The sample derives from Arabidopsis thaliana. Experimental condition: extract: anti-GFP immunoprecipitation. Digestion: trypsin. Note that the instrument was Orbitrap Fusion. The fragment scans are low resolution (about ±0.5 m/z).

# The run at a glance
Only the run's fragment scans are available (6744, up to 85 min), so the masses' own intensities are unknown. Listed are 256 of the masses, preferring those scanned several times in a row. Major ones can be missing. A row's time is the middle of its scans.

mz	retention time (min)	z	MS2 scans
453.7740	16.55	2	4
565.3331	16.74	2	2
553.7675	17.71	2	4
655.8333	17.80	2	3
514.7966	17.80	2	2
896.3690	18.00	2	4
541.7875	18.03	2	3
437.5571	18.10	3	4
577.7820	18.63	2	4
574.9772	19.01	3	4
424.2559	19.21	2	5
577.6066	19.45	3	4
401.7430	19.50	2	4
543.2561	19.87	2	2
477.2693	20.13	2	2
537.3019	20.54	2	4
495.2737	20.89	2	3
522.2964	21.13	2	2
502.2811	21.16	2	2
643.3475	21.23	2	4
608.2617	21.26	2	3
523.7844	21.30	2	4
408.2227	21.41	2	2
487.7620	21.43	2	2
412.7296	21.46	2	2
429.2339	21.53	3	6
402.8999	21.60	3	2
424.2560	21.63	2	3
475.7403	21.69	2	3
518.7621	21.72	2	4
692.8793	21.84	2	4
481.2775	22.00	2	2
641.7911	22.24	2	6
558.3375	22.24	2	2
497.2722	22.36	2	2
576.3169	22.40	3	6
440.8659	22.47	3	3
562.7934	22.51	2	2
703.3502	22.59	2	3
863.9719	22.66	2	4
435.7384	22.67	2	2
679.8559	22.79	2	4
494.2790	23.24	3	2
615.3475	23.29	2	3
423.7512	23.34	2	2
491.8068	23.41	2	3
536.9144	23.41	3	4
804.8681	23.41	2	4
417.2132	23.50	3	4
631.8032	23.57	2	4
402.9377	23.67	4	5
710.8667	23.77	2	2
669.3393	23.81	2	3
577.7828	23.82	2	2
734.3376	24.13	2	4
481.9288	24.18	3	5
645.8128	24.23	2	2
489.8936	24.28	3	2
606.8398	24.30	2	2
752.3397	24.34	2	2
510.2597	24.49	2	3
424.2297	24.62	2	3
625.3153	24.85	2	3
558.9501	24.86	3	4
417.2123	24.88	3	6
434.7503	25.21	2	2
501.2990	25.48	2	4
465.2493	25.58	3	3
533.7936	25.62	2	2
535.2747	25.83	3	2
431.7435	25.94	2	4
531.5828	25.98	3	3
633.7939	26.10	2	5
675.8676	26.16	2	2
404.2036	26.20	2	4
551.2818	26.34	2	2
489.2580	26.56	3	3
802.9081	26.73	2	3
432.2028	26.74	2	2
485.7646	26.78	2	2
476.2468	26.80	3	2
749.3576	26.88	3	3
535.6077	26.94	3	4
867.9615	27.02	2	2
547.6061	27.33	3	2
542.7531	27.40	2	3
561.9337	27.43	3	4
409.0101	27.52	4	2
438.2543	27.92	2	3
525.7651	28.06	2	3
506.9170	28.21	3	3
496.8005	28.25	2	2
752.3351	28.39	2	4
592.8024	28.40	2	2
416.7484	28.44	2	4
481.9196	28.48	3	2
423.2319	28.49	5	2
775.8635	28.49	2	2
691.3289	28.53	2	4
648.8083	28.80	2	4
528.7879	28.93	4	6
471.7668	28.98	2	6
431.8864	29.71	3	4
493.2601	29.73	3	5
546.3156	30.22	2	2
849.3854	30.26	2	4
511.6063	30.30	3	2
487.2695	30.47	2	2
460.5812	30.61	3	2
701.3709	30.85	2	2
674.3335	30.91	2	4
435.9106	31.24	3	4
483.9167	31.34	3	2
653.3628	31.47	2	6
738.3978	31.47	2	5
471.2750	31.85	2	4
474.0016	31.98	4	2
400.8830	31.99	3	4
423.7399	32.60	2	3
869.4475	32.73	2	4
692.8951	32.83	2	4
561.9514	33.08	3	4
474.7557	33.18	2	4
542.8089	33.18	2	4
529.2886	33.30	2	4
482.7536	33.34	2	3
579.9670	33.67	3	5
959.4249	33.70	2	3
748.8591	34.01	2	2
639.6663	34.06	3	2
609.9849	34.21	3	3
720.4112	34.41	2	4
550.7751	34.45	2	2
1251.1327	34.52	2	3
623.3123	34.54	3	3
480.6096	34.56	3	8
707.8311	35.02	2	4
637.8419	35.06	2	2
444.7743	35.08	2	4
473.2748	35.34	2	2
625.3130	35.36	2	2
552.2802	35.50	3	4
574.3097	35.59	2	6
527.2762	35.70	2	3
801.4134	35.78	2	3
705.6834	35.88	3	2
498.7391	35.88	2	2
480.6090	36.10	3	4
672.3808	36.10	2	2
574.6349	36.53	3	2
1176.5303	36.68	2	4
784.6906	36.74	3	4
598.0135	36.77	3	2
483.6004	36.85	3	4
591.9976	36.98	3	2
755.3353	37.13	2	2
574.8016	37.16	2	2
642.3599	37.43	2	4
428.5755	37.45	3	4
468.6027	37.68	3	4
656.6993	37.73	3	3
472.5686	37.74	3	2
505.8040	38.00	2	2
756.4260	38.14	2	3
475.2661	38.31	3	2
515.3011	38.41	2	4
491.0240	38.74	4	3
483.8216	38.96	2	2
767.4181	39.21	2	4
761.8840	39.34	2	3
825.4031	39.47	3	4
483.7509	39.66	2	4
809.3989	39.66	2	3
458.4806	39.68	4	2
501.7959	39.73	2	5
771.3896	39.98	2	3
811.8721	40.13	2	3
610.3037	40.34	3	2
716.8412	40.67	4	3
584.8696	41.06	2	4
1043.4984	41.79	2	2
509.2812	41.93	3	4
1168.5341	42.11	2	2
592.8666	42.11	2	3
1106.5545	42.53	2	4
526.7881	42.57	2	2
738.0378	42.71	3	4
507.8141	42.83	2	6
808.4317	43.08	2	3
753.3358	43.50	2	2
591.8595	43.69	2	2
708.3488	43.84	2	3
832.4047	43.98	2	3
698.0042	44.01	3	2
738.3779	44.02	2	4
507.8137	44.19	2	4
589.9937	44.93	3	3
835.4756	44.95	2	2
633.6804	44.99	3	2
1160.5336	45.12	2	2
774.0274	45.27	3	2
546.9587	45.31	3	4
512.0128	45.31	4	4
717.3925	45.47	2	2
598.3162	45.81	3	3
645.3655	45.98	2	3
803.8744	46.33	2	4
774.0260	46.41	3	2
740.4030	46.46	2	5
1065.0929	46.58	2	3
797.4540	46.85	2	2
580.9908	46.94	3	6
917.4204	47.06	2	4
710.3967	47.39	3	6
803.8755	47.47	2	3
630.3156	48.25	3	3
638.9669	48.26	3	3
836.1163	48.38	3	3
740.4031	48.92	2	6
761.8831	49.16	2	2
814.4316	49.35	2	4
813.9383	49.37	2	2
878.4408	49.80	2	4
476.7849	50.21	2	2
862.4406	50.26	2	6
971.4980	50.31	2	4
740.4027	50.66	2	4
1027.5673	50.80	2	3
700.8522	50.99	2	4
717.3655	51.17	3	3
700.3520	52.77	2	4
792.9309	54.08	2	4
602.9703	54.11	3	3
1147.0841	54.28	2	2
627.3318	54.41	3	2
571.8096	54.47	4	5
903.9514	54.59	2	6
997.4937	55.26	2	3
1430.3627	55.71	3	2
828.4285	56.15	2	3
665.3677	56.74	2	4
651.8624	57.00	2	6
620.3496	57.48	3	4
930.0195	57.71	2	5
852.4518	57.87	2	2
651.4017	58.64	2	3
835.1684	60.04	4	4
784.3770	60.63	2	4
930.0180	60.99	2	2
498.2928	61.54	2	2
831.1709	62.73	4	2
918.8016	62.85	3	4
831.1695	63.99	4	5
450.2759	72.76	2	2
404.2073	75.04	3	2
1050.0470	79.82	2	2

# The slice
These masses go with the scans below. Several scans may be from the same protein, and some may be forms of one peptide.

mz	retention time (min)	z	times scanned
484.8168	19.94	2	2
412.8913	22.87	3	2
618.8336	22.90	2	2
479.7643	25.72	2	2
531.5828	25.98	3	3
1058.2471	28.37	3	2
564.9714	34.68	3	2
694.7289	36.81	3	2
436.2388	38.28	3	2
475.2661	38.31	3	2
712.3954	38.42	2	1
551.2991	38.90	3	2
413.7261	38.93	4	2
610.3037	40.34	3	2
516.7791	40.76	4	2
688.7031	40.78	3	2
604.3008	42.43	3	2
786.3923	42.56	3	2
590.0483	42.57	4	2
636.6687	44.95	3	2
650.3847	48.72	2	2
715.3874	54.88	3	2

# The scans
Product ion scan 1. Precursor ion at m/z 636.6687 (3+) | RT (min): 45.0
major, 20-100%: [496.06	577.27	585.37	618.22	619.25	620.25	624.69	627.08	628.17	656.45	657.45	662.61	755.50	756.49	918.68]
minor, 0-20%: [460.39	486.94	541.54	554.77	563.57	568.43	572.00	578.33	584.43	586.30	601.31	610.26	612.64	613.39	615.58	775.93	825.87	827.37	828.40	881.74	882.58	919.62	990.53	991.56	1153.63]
Match: FHDIVGSAYYVAPEVLK, confident
Peak annotations:
486.94	b9-H2O++
496.06	b9++
541.54	y9++
577.27	b10++ or y10++
584.43	a5
585.37	y5
586.30	y5 13C
627.08	b11++
656.45	y6
657.45	y6 13C
662.61	b12++
755.50	y7
827.37	b8
828.40	b8 13C
881.74	b16++
918.68	y8
919.62	y8 13C
990.53	b9
991.56	b9 13C
1153.63	b10

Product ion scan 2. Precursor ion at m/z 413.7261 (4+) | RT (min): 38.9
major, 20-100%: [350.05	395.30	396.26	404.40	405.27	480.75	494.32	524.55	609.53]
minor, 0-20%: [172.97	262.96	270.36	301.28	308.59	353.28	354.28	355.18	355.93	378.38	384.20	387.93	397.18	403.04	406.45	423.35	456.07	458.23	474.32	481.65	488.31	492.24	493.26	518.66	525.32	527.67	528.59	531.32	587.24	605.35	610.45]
Match: ATDFGLSDFIKPGKR, confident
Peak annotations:
172.97	b2
350.05	y9+++ or y6++
395.30	b8-H2O++
404.40	b8++
423.35	y7++
480.75	y8++
492.24	b5
494.32	y13+++
524.55	y9++
587.24	b6-H2O
605.35	b6
609.53	y11++

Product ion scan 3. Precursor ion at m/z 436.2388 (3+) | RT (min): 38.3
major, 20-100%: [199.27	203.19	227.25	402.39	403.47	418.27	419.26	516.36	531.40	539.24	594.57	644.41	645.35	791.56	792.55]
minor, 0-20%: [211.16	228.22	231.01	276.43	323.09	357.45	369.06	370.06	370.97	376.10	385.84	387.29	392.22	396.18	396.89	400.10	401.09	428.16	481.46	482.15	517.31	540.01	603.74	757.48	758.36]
Match: TEDGIFKEVLR, confident
Peak annotations:
203.19	a2
231.01	b2
323.09	y5++ or b6-H2O++
387.29	y3
396.18	b7++ or y6++
481.46	y8++
516.36	y4 or b5
539.24	y9++
594.57	y10-H2O++
603.74	y10++
644.41	y5
645.35	y5 13C
791.56	y6 or b7

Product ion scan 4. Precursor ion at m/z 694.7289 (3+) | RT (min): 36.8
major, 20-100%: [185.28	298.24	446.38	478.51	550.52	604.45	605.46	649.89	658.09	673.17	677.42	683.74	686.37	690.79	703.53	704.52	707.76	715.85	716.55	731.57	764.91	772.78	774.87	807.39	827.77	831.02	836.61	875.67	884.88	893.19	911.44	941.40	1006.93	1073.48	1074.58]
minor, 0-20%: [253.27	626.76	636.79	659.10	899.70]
Match: AIILQIDNKNQQVSASALR, confident
Peak annotations:
185.28	b2
298.24	b3
446.38	y4
604.45	y6
605.46	y6 13C
626.76	b11++
690.79	b12++
703.53	y7
704.52	y7 13C
715.85	y13++
772.78	y14++
836.61	y15++
893.19	y16++
1073.48	y10
1074.58	y10 13C

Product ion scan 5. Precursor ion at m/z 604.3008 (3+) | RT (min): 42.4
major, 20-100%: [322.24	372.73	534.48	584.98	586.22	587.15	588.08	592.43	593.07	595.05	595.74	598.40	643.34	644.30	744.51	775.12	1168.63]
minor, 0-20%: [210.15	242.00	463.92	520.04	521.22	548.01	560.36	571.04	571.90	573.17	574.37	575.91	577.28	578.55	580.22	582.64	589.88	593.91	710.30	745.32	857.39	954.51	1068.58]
Match: FDLDKDGYITPEELR, probable
Peak annotations:
322.24	y5++
372.73	y6++
534.48	b9++
575.91	b10-H2O++
584.98	b10++
598.40	precursor-H2O+++
643.34	y5
644.30	y5 13C
744.51	y6
745.32	y6 13C
775.12	y13++
857.39	y7
954.51	b8
1168.63	b10

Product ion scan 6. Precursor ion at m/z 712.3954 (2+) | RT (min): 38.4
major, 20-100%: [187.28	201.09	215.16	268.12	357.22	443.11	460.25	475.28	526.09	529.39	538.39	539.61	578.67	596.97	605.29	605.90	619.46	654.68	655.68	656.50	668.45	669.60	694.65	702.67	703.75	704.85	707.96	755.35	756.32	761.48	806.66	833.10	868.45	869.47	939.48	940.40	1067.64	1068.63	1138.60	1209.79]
Match: LTAAQALSHAWVR, confident
Peak annotations:
187.28	a2
215.16	b2
268.12	b3-H2O
357.22	b4
443.11	y3-NH3
460.25	y3
538.39	b6-H2O
605.29	y11++
668.45	y5
703.75	precursor-H2O++
755.35	y6
868.45	y7
869.47	y7 13C
939.48	y8
1067.64	y9
1068.63	y9 13C
1138.60	y10
1209.79	y11

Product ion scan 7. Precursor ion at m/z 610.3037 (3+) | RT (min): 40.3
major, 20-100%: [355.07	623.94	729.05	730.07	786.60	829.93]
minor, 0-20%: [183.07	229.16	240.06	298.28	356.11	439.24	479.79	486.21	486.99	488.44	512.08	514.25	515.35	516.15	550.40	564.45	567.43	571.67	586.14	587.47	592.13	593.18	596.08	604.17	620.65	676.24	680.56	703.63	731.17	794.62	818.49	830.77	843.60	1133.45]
Match: GSIDPLLDEADIDRDGK, probable
Peak annotations:
240.06	b3-H2O
355.07	b4-H2O
356.11	b4-H2O 13C
567.43	y10++
620.65	b12++
623.94	y11++
680.56	y12++
729.05	y13++
786.60	y14++
818.49	y7
1133.45	y10

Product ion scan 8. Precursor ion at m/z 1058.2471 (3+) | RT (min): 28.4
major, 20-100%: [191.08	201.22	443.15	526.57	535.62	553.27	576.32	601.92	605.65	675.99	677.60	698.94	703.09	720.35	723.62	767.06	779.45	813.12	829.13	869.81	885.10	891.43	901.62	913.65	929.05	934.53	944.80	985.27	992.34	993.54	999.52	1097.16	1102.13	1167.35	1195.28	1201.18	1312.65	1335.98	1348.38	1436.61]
Match: no reliable match

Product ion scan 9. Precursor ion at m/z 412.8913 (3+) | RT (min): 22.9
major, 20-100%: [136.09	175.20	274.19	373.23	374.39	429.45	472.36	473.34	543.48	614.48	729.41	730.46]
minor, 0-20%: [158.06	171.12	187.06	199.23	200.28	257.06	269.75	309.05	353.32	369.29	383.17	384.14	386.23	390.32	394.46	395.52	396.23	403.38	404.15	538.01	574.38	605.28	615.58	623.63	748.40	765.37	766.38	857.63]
Match: YSEKDAAVVVR, confident
Peak annotations:
136.09	Imm-Y
175.20	y1
187.06	y3++
274.19	y2
373.23	y3
374.39	y3 13C
383.17	b7++
429.45	y8++
472.36	y4
473.34	y4 13C
543.48	y5
605.28	b5-H2O
614.48	y6
615.58	y6 13C
729.41	y7
730.46	y7 13C
765.37	b7
857.63	y8

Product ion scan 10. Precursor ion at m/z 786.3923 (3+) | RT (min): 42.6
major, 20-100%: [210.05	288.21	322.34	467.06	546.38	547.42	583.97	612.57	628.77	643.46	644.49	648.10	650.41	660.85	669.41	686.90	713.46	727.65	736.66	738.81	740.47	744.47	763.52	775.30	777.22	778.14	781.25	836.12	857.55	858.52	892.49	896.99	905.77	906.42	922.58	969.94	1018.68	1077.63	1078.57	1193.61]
Against scan 5, this peptide measures about 546.27 Da heavier. Recurring here: scan 5's y5, y5++, y6, y7 and y13++.
Match: AAFEKFDLDKDGYITPEELR, confident
Peak annotations:
288.21	y2
322.34	y5++
546.38	y4
643.46	y5
648.10	b17+++
660.85	y11++
669.41	b12++
744.47	y6
775.30	y13++
857.55	y7
858.52	y7 13C
896.99	y15-H2O++
906.42	b16++ or y15++
922.58	b8
969.94	y16++
1077.63	y9
1078.57	y9 13C

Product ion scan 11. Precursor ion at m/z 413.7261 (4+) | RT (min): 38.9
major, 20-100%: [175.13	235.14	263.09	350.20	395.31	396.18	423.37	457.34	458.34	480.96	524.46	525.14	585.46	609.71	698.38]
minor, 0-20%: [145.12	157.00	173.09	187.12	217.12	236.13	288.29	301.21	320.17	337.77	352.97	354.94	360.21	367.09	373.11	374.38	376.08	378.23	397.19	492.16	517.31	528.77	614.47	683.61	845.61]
The same precursor as scan 2 and at about the same time. Recurring here: that scan's b2, b5, y7++, y8++ and y9++.
Match: ATDFGLSDFIKPGKR, confident
Peak annotations:
145.12	a2
173.09	b2
175.13	y1
337.77	b7-H2O++
350.20	y9+++ or y6++
360.21	y3
395.31	b8-H2O++
423.37	y7++
457.34	y4
458.34	y4 13C
480.96	y8++
492.16	b5
524.46	y9++
585.46	y5
698.38	y6
845.61	y7

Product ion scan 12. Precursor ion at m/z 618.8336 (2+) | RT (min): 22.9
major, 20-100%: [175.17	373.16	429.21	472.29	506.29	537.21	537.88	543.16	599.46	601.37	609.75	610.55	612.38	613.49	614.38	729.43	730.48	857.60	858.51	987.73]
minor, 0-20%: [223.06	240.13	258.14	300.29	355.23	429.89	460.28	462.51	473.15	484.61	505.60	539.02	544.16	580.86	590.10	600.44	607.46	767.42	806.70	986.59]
The same neutral mass as scan 9, at another charge and at about the same time. Shared peaks include scan 9's y1, y3, y4, y5, y6, y7, y8 and y8++.
Match: YSEKDAAVVVR, confident
Peak annotations:
175.17	y1
223.06	a2
355.23	y3-H2O
373.16	y3
429.21	y8++
472.29	y4
537.21	y10++
543.16	y5
544.16	y5 13C
609.75	precursor-H2O++
614.38	y6
729.43	y7
730.48	y7 13C
857.60	y8
858.51	y8 13C
986.59	y9

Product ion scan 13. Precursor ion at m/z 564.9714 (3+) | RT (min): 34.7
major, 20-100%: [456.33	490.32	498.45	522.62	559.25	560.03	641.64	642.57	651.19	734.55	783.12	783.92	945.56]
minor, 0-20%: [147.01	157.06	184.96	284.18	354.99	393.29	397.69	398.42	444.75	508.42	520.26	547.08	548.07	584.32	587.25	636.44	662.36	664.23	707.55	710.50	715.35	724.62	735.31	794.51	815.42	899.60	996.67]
Match: KPWATISDSAKDFVK, confident
Peak annotations:
397.69	y7++
508.42	y4
522.62	y14+++
559.25	precursor-H2O+++
584.32	b5 or b11-H2O++
636.44	y5
641.64	y12++
651.19	b12++
707.55	y6
724.62	b13++
734.55	y13++
783.12	y14++
794.51	y7
899.60	b8
996.67	y9

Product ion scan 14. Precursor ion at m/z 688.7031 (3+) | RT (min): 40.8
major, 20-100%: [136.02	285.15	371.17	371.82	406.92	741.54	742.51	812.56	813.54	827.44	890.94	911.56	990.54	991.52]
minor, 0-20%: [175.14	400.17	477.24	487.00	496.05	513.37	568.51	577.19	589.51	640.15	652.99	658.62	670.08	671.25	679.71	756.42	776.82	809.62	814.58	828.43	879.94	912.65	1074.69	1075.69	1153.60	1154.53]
Compared with scan 1, this peptide measures about 156.10 Da heavier. Shared peaks include scan 1's b8, b9, b9++ and b10. Moved by the same mass: scan 1's y5 to 741.54 (y6 here), y6 to 812.56 (y7 here), y7 to 911.56 (y8 here), y8 to 1074.69 (y9 here).
Match: FHDIVGSAYYVAPEVLKR, confident
Peak annotations:
136.02	Imm-Y
175.14	y1
285.15	b2
371.17	y6++
400.17	b3
406.92	y7++
487.00	b9-H2O++
496.05	b9++
513.37	b4
568.51	b10-H2O++
577.19	b10++
741.54	y6
742.51	y6 13C
756.42	b7
776.82	y14++
812.56	y7
813.54	y7 13C
827.44	b8
828.43	b8 13C
890.94	y16++
911.56	y8
912.65	y8 13C
990.54	b9
1074.69	y9
1075.69	y9 13C
1153.60	b10
1154.53	b10 13C

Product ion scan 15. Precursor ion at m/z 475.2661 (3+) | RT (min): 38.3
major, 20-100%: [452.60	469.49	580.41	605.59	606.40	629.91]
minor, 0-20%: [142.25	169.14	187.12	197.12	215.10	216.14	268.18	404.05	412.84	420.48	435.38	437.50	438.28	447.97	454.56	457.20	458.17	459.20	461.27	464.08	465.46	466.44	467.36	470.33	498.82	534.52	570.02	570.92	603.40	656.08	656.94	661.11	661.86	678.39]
Match: LTAAQALSHAWVR, probable
Peak annotations:
187.12	a2
215.10	b2
268.18	b3-H2O
469.49	precursor-H2O+++
534.52	y9++
570.02	y10++
605.59	y11++
656.08	y12++

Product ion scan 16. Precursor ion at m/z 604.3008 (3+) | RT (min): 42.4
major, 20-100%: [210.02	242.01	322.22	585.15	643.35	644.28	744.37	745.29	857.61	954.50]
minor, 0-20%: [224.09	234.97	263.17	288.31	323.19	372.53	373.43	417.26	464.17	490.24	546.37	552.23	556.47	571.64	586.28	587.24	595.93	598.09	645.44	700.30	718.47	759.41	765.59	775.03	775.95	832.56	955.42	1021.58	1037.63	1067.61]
Same precursor as scan 5 and at about the same time. Recurring here: that scan's b8, b10++, y5, y5++, y6, y7 and y13++.
Match: FDLDKDGYITPEELR, confident
Peak annotations:
263.17	b2
288.31	y2
322.22	y5++
417.26	y3
546.37	y4
585.15	b10++
643.35	y5
644.28	y5 13C
718.47	y12++
744.37	y6
745.29	y6 13C
775.03	y13++
832.56	y14++
857.61	y7
954.50	b8
955.42	b8 13C
1067.61	b9

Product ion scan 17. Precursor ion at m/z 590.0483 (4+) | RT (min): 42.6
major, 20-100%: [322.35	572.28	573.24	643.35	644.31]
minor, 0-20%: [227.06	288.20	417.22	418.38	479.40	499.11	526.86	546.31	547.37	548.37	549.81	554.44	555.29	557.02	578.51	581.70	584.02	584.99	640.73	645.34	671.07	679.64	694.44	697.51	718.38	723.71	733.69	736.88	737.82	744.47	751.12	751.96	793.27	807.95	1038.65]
Same neutral mass as scan 10, at another charge and at about the same time. Recurring here: scan 10's y2, y4, y5, y5++ and y6.
Match: AAFEKFDLDKDGYITPEELR, confident
Peak annotations:
288.20	y2
322.35	y5++
417.22	y3
418.38	y3 13C
479.40	y12+++
546.31	y4
640.73	b11++
643.35	y5
644.31	y5 13C
694.44	b6
718.38	y12++
744.47	y6
751.12	b13++

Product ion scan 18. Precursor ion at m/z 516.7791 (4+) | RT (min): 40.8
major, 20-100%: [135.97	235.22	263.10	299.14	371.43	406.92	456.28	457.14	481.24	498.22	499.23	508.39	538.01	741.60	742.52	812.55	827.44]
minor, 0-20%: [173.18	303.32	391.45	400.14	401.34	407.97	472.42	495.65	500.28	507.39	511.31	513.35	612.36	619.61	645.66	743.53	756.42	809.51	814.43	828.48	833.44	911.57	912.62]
The same neutral mass as scan 14, in a different charge state and at about the same time. Shared peaks include that scan's b7, b8, b9++, y6, y6++, y7, y7++ and y8.
Match: FHDIVGSAYYVAPEVLKR, confident
Peak annotations:
135.97	Imm-Y
303.32	y2
371.43	y6++
400.14	b3
406.92	y7++
456.28	y8++
495.65	b9++
513.35	b4
538.01	y9++
612.36	b5
619.61	y10++
741.60	y6
742.52	y6 13C
756.42	b7
809.51	b8-H2O
812.55	y7
827.44	b8
828.48	b8 13C
833.44	y15++
911.57	y8

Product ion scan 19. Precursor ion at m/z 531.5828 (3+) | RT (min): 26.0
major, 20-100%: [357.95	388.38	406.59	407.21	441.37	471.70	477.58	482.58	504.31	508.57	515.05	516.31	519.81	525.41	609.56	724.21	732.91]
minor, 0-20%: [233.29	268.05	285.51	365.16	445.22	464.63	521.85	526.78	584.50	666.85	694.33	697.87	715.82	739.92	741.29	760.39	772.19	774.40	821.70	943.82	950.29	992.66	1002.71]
Match: no confident match

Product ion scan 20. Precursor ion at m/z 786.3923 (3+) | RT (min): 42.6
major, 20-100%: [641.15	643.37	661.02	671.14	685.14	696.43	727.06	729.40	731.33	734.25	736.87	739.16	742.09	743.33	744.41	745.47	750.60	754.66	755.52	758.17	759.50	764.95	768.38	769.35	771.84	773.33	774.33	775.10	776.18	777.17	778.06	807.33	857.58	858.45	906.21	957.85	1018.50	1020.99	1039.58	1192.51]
Same precursor as scan 10 and at about the same time. Shared peaks include that scan's y5, y6, y7 and y13++.
Match: AAFEKFDLDKDGYITPEELR, probable
Peak annotations:
641.15	b11++
643.37	y5
744.41	y6
745.47	y6 13C
775.10	y13++
807.33	b14++
857.58	y7
906.21	y15++
1192.51	y10

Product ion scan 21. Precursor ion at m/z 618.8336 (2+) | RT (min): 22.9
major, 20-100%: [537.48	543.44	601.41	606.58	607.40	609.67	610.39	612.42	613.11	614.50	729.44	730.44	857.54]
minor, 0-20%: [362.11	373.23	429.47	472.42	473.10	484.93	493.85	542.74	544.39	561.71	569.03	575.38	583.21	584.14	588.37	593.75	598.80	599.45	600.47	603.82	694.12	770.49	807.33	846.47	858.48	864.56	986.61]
The same precursor as scan 12 and at about the same time. Recurring here: scan 12's y4, y5, y6, y7, y8, y8++, y9 and y10++.
Match: YSEKDAAVVVR, confident
Peak annotations:
362.11	b3-H2O
373.23	y3
429.47	y8++
472.42	y4
493.85	y9++
537.48	y10++
543.44	y5
544.39	y5 13C
609.67	precursor-H2O++
614.50	y6
729.44	y7
730.44	y7 13C
846.47	b8-H2O
857.54	y8
858.48	y8 13C
864.56	b8
986.61	y9

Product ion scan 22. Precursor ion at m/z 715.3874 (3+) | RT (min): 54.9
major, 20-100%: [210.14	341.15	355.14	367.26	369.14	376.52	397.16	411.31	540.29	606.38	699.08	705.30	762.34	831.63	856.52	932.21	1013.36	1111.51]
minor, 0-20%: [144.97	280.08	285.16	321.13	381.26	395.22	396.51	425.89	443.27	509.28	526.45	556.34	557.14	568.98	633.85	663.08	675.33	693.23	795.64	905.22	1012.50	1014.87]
Match: GQVPTPVLQIVSYGSEISNR, likely
Peak annotations:
144.97	y2++
285.16	b3
556.34	y10++
705.30	y6
762.34	y7
831.63	y15++
1012.50	y9
1111.51	y10

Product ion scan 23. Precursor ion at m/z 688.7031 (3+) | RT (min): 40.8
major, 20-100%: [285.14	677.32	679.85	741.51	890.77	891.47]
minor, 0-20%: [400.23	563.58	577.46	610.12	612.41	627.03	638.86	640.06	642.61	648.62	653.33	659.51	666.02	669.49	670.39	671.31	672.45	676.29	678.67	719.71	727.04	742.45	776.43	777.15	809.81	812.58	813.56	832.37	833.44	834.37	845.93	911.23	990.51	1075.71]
Same precursor as scan 14 and at about the same time. The peaks in common include that scan's b2, b3, b9, b10++, y6, y7, y14++ and y16++.
Match: FHDIVGSAYYVAPEVLKR, confident
Peak annotations:
285.14	b2
400.23	b3
577.46	b10++
612.41	b5
627.03	b11++
640.06	y17+++
653.33	b12-H2O++
669.49	b6
727.04	y13++
741.51	y6
742.45	y6 13C
776.43	y14++
812.58	y7
833.44	y15++
890.77	y16++
990.51	b9

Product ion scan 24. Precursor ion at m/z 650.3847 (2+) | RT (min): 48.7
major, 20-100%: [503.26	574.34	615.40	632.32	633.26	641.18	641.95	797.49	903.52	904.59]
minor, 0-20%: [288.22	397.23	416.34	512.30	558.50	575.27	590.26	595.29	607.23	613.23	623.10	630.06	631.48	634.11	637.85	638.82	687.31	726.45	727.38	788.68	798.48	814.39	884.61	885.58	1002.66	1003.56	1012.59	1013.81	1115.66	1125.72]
Match: IALVDTLASQIR, confident
Peak annotations:
288.22	y2
397.23	b4
416.34	y3
503.26	y4
512.30	b5
558.50	y10++
574.34	y5
575.27	y5 13C
595.29	b6-H2O
613.23	b6
641.18	precursor-H2O++
687.31	y6
726.45	b7
797.49	b8
798.48	b8 13C
884.61	b9
885.58	y8-H2O
903.52	y8
1002.66	y9
1003.56	y9 13C
1012.59	b10
1115.66	y10
1125.72	b11

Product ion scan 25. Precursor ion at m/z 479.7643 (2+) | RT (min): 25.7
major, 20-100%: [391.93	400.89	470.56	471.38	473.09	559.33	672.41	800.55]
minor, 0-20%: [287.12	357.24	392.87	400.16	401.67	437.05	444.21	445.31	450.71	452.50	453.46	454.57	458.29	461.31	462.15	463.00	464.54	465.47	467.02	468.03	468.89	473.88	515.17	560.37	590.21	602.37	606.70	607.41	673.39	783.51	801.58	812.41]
Match: SAQLDSPLK, confident
Peak annotations:
287.12	b3
357.24	y3
400.16	b4
400.89	y7++
444.21	y4
445.31	y4 13C
470.56	precursor-H2O++
515.17	b5
559.33	y5
602.37	b6
672.41	y6
673.39	y6 13C
783.51	y7-NH3
800.55	y7
801.58	y7 13C
812.41	b8

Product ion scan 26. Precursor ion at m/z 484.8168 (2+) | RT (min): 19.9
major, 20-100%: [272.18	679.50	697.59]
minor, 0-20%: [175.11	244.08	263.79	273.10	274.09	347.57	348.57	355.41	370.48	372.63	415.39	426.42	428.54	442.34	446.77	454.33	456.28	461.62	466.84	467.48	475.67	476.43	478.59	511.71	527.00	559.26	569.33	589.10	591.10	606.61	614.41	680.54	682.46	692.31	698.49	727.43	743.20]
Match: KLLVKDPR, likely
Peak annotations:
175.11	y1
272.18	y2
454.33	b4
475.67	precursor-H2O++
614.41	y5
679.50	b6-H2O
680.54	b6-H2O 13C
697.59	b6
698.49	b6 13C
727.43	y6

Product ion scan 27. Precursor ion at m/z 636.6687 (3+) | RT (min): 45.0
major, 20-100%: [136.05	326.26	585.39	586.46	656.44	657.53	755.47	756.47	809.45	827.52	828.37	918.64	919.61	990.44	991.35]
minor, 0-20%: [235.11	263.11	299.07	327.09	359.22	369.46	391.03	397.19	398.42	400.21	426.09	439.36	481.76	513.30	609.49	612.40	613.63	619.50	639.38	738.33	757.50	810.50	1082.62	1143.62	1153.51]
Same precursor as scan 1 and at about the same time. The peaks in common include scan 1's b8, b9, b10, y5, y6, y7 and y8.
Match: FHDIVGSAYYVAPEVLK, confident
Peak annotations:
136.05	Imm-Y
359.22	y3
400.21	b3
513.30	b4
585.39	y5
586.46	y5 13C
612.40	b5
639.38	y6-NH3
656.44	y6
657.53	y6 13C
755.47	y7
809.45	b8-H2O
810.50	b8-H2O 13C
827.52	b8
828.37	b8 13C
918.64	y8
990.44	b9
991.35	b9 13C
1153.51	b10

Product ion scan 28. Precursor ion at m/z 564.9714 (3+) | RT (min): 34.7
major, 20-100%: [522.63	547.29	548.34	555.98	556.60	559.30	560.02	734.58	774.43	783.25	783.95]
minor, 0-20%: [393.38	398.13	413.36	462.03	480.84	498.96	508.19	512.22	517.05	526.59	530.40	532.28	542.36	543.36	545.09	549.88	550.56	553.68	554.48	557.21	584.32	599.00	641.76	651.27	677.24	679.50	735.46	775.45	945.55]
The same precursor as scan 13 and at about the same time. The peaks in common include that scan's b12++, y4, y13++ and y14++.
Match: KPWATISDSAKDFVK, confident
Peak annotations:
498.96	y9++
508.19	y4
559.30	precursor-H2O+++
584.32	b5
641.76	y12++ or b12-H2O++
651.27	b12++
734.58	y13++
783.25	y14++

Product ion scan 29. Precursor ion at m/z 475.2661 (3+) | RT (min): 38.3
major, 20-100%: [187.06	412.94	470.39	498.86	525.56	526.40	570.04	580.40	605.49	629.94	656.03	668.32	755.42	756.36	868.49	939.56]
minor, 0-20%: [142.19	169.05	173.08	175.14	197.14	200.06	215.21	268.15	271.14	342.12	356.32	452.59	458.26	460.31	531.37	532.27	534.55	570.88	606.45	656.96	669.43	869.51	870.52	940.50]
The same precursor as scan 15 and at about the same time. The peaks in common include that scan's b2, y9++, y10++, y11++ and y12++.
Match: LTAAQALSHAWVR, confident
Peak annotations:
175.14	y1
187.06	a2
197.14	b2-H2O
215.21	b2
268.15	b3-H2O
460.31	y3
470.39	y8++
531.37	y4
534.55	y9++
570.04	y10++
605.49	y11++
656.03	y12++
668.32	y5
755.42	y6
868.49	y7
869.51	y7 13C
939.56	y8
940.50	y8 13C

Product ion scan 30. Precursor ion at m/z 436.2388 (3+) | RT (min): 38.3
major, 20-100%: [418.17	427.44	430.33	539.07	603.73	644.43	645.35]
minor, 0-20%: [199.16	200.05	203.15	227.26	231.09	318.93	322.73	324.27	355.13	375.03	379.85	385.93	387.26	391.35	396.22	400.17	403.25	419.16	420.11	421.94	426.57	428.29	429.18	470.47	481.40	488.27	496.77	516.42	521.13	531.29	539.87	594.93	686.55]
Same precursor as scan 3 and at about the same time. Recurring here: that scan's b2, y5, y8++, y9++ and y10++.
Match: TEDGIFKEVLR, confident
Peak annotations:
203.15	a2
231.09	b2
322.73	y5++
403.25	b4
430.33	precursor-H2O+++
481.40	y8++
516.42	y4
539.07	y9++
603.73	y10++
644.43	y5

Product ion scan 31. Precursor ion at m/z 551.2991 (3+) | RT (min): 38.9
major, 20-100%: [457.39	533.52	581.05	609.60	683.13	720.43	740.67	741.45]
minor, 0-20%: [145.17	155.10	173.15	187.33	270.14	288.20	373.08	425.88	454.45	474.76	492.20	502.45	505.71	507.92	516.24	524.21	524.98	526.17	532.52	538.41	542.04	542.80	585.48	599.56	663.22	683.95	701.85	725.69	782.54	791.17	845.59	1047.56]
The same neutral mass as scan 2, in a different charge state and at about the same time. Recurring here: scan 2's b2, b5, y9++ and y11++.
Match: ATDFGLSDFIKPGKR, confident
Peak annotations:
145.17	a2
155.10	b2-H2O
173.15	b2
270.14	b3-H2O
288.20	b3
457.39	y4
492.20	b5
524.21	y9++
581.05	y10++
585.48	y5
609.60	y11++
683.13	y12++
740.67	y13++
791.17	y14++
845.59	y7
1047.56	y9

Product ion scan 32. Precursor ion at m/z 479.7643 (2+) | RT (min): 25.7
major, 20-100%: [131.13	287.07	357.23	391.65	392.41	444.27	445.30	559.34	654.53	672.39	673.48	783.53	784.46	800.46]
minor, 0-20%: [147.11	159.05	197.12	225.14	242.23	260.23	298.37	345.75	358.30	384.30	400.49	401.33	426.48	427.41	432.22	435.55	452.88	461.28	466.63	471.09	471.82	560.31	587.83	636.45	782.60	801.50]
Same precursor as scan 25 and at about the same time. Recurring here: scan 25's b3, y3, y4, y5, y6 and y7.
Match: SAQLDSPLK, confident
Peak annotations:
131.13	a2
147.11	y1
159.05	b2
242.23	y2-H2O
260.23	y2
287.07	b3
357.23	y3
358.30	y3 13C
444.27	y4
445.30	y4 13C
559.34	y5
560.31	y5 13C
672.39	y6
673.48	y6 13C
800.46	y7
801.50	y7 13C

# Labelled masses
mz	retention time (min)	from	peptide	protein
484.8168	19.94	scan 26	KLLVKDPR (uncertain)	CPK28 (or a close relative), if the peptide is right
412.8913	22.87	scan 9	YSEKDAAVVVR	CPK28
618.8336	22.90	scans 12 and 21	YSEKDAAVVVR	CPK28
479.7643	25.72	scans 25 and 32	SAQLDSPLK	CPK28
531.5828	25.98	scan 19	unknown	-
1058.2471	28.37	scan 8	unknown	-
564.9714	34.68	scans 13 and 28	KPWATISDSAKDFVK	CPK28
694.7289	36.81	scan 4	AIILQIDNKNQQVSASALR	DRP2B
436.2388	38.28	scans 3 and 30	TEDGIFKEVLR	CPK28
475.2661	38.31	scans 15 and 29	LTAAQALSHAWVR	CPK28
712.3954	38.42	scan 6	LTAAQALSHAWVR	CPK28
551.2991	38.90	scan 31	ATDFGLSDFIKPGKR	CPK28
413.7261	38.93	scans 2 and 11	ATDFGLSDFIKPGKR	CPK28
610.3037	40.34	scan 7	GSIDPLLDEADIDRDGK	CPK28
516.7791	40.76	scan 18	FHDIVGSAYYVAPEVLKR	CPK28 (or a close relative)
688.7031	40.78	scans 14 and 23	FHDIVGSAYYVAPEVLKR	CPK28 (or a close relative)
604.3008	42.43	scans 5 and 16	FDLDKDGYITPEELR	CPK28
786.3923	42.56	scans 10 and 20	AAFEKFDLDKDGYITPEELR	CPK28
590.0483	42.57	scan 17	AAFEKFDLDKDGYITPEELR	CPK28
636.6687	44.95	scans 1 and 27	FHDIVGSAYYVAPEVLK	CPK28 (or a close relative)
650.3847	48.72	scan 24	IALVDTLASQIR	DRP2B (or a close relative)
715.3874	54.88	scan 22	GQVPTPVLQIVSYGSEISNR (uncertain)	ARA1, if the peptide is right

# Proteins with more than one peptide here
- Scans 1, 2, 3, 5, 6, 7, 9, 10, 11, 12, 13, 14, 15, 16, 17, 18, 20, 21, 23, 25, 27, 28, 29, 30, 31 and 32: 11 peptides of Calcium-dependent protein kinase 28 (CPK28, Q9FKW4). These scans cover residues 160-170, 198-239, 268-278, 286-300, 311-323, 451-470 and 477-493 of its 523 residues. 2 of the peptides could also come from a close relative. Scan 26 may belong here too.
- Scans 4 and 24: 2 peptides of Dynamin-2B (DRP2B, Q9LQ55). These scans cover residues 90-108 and 284-295 of its 920 residues. 1 of the peptides could also come from a close relative.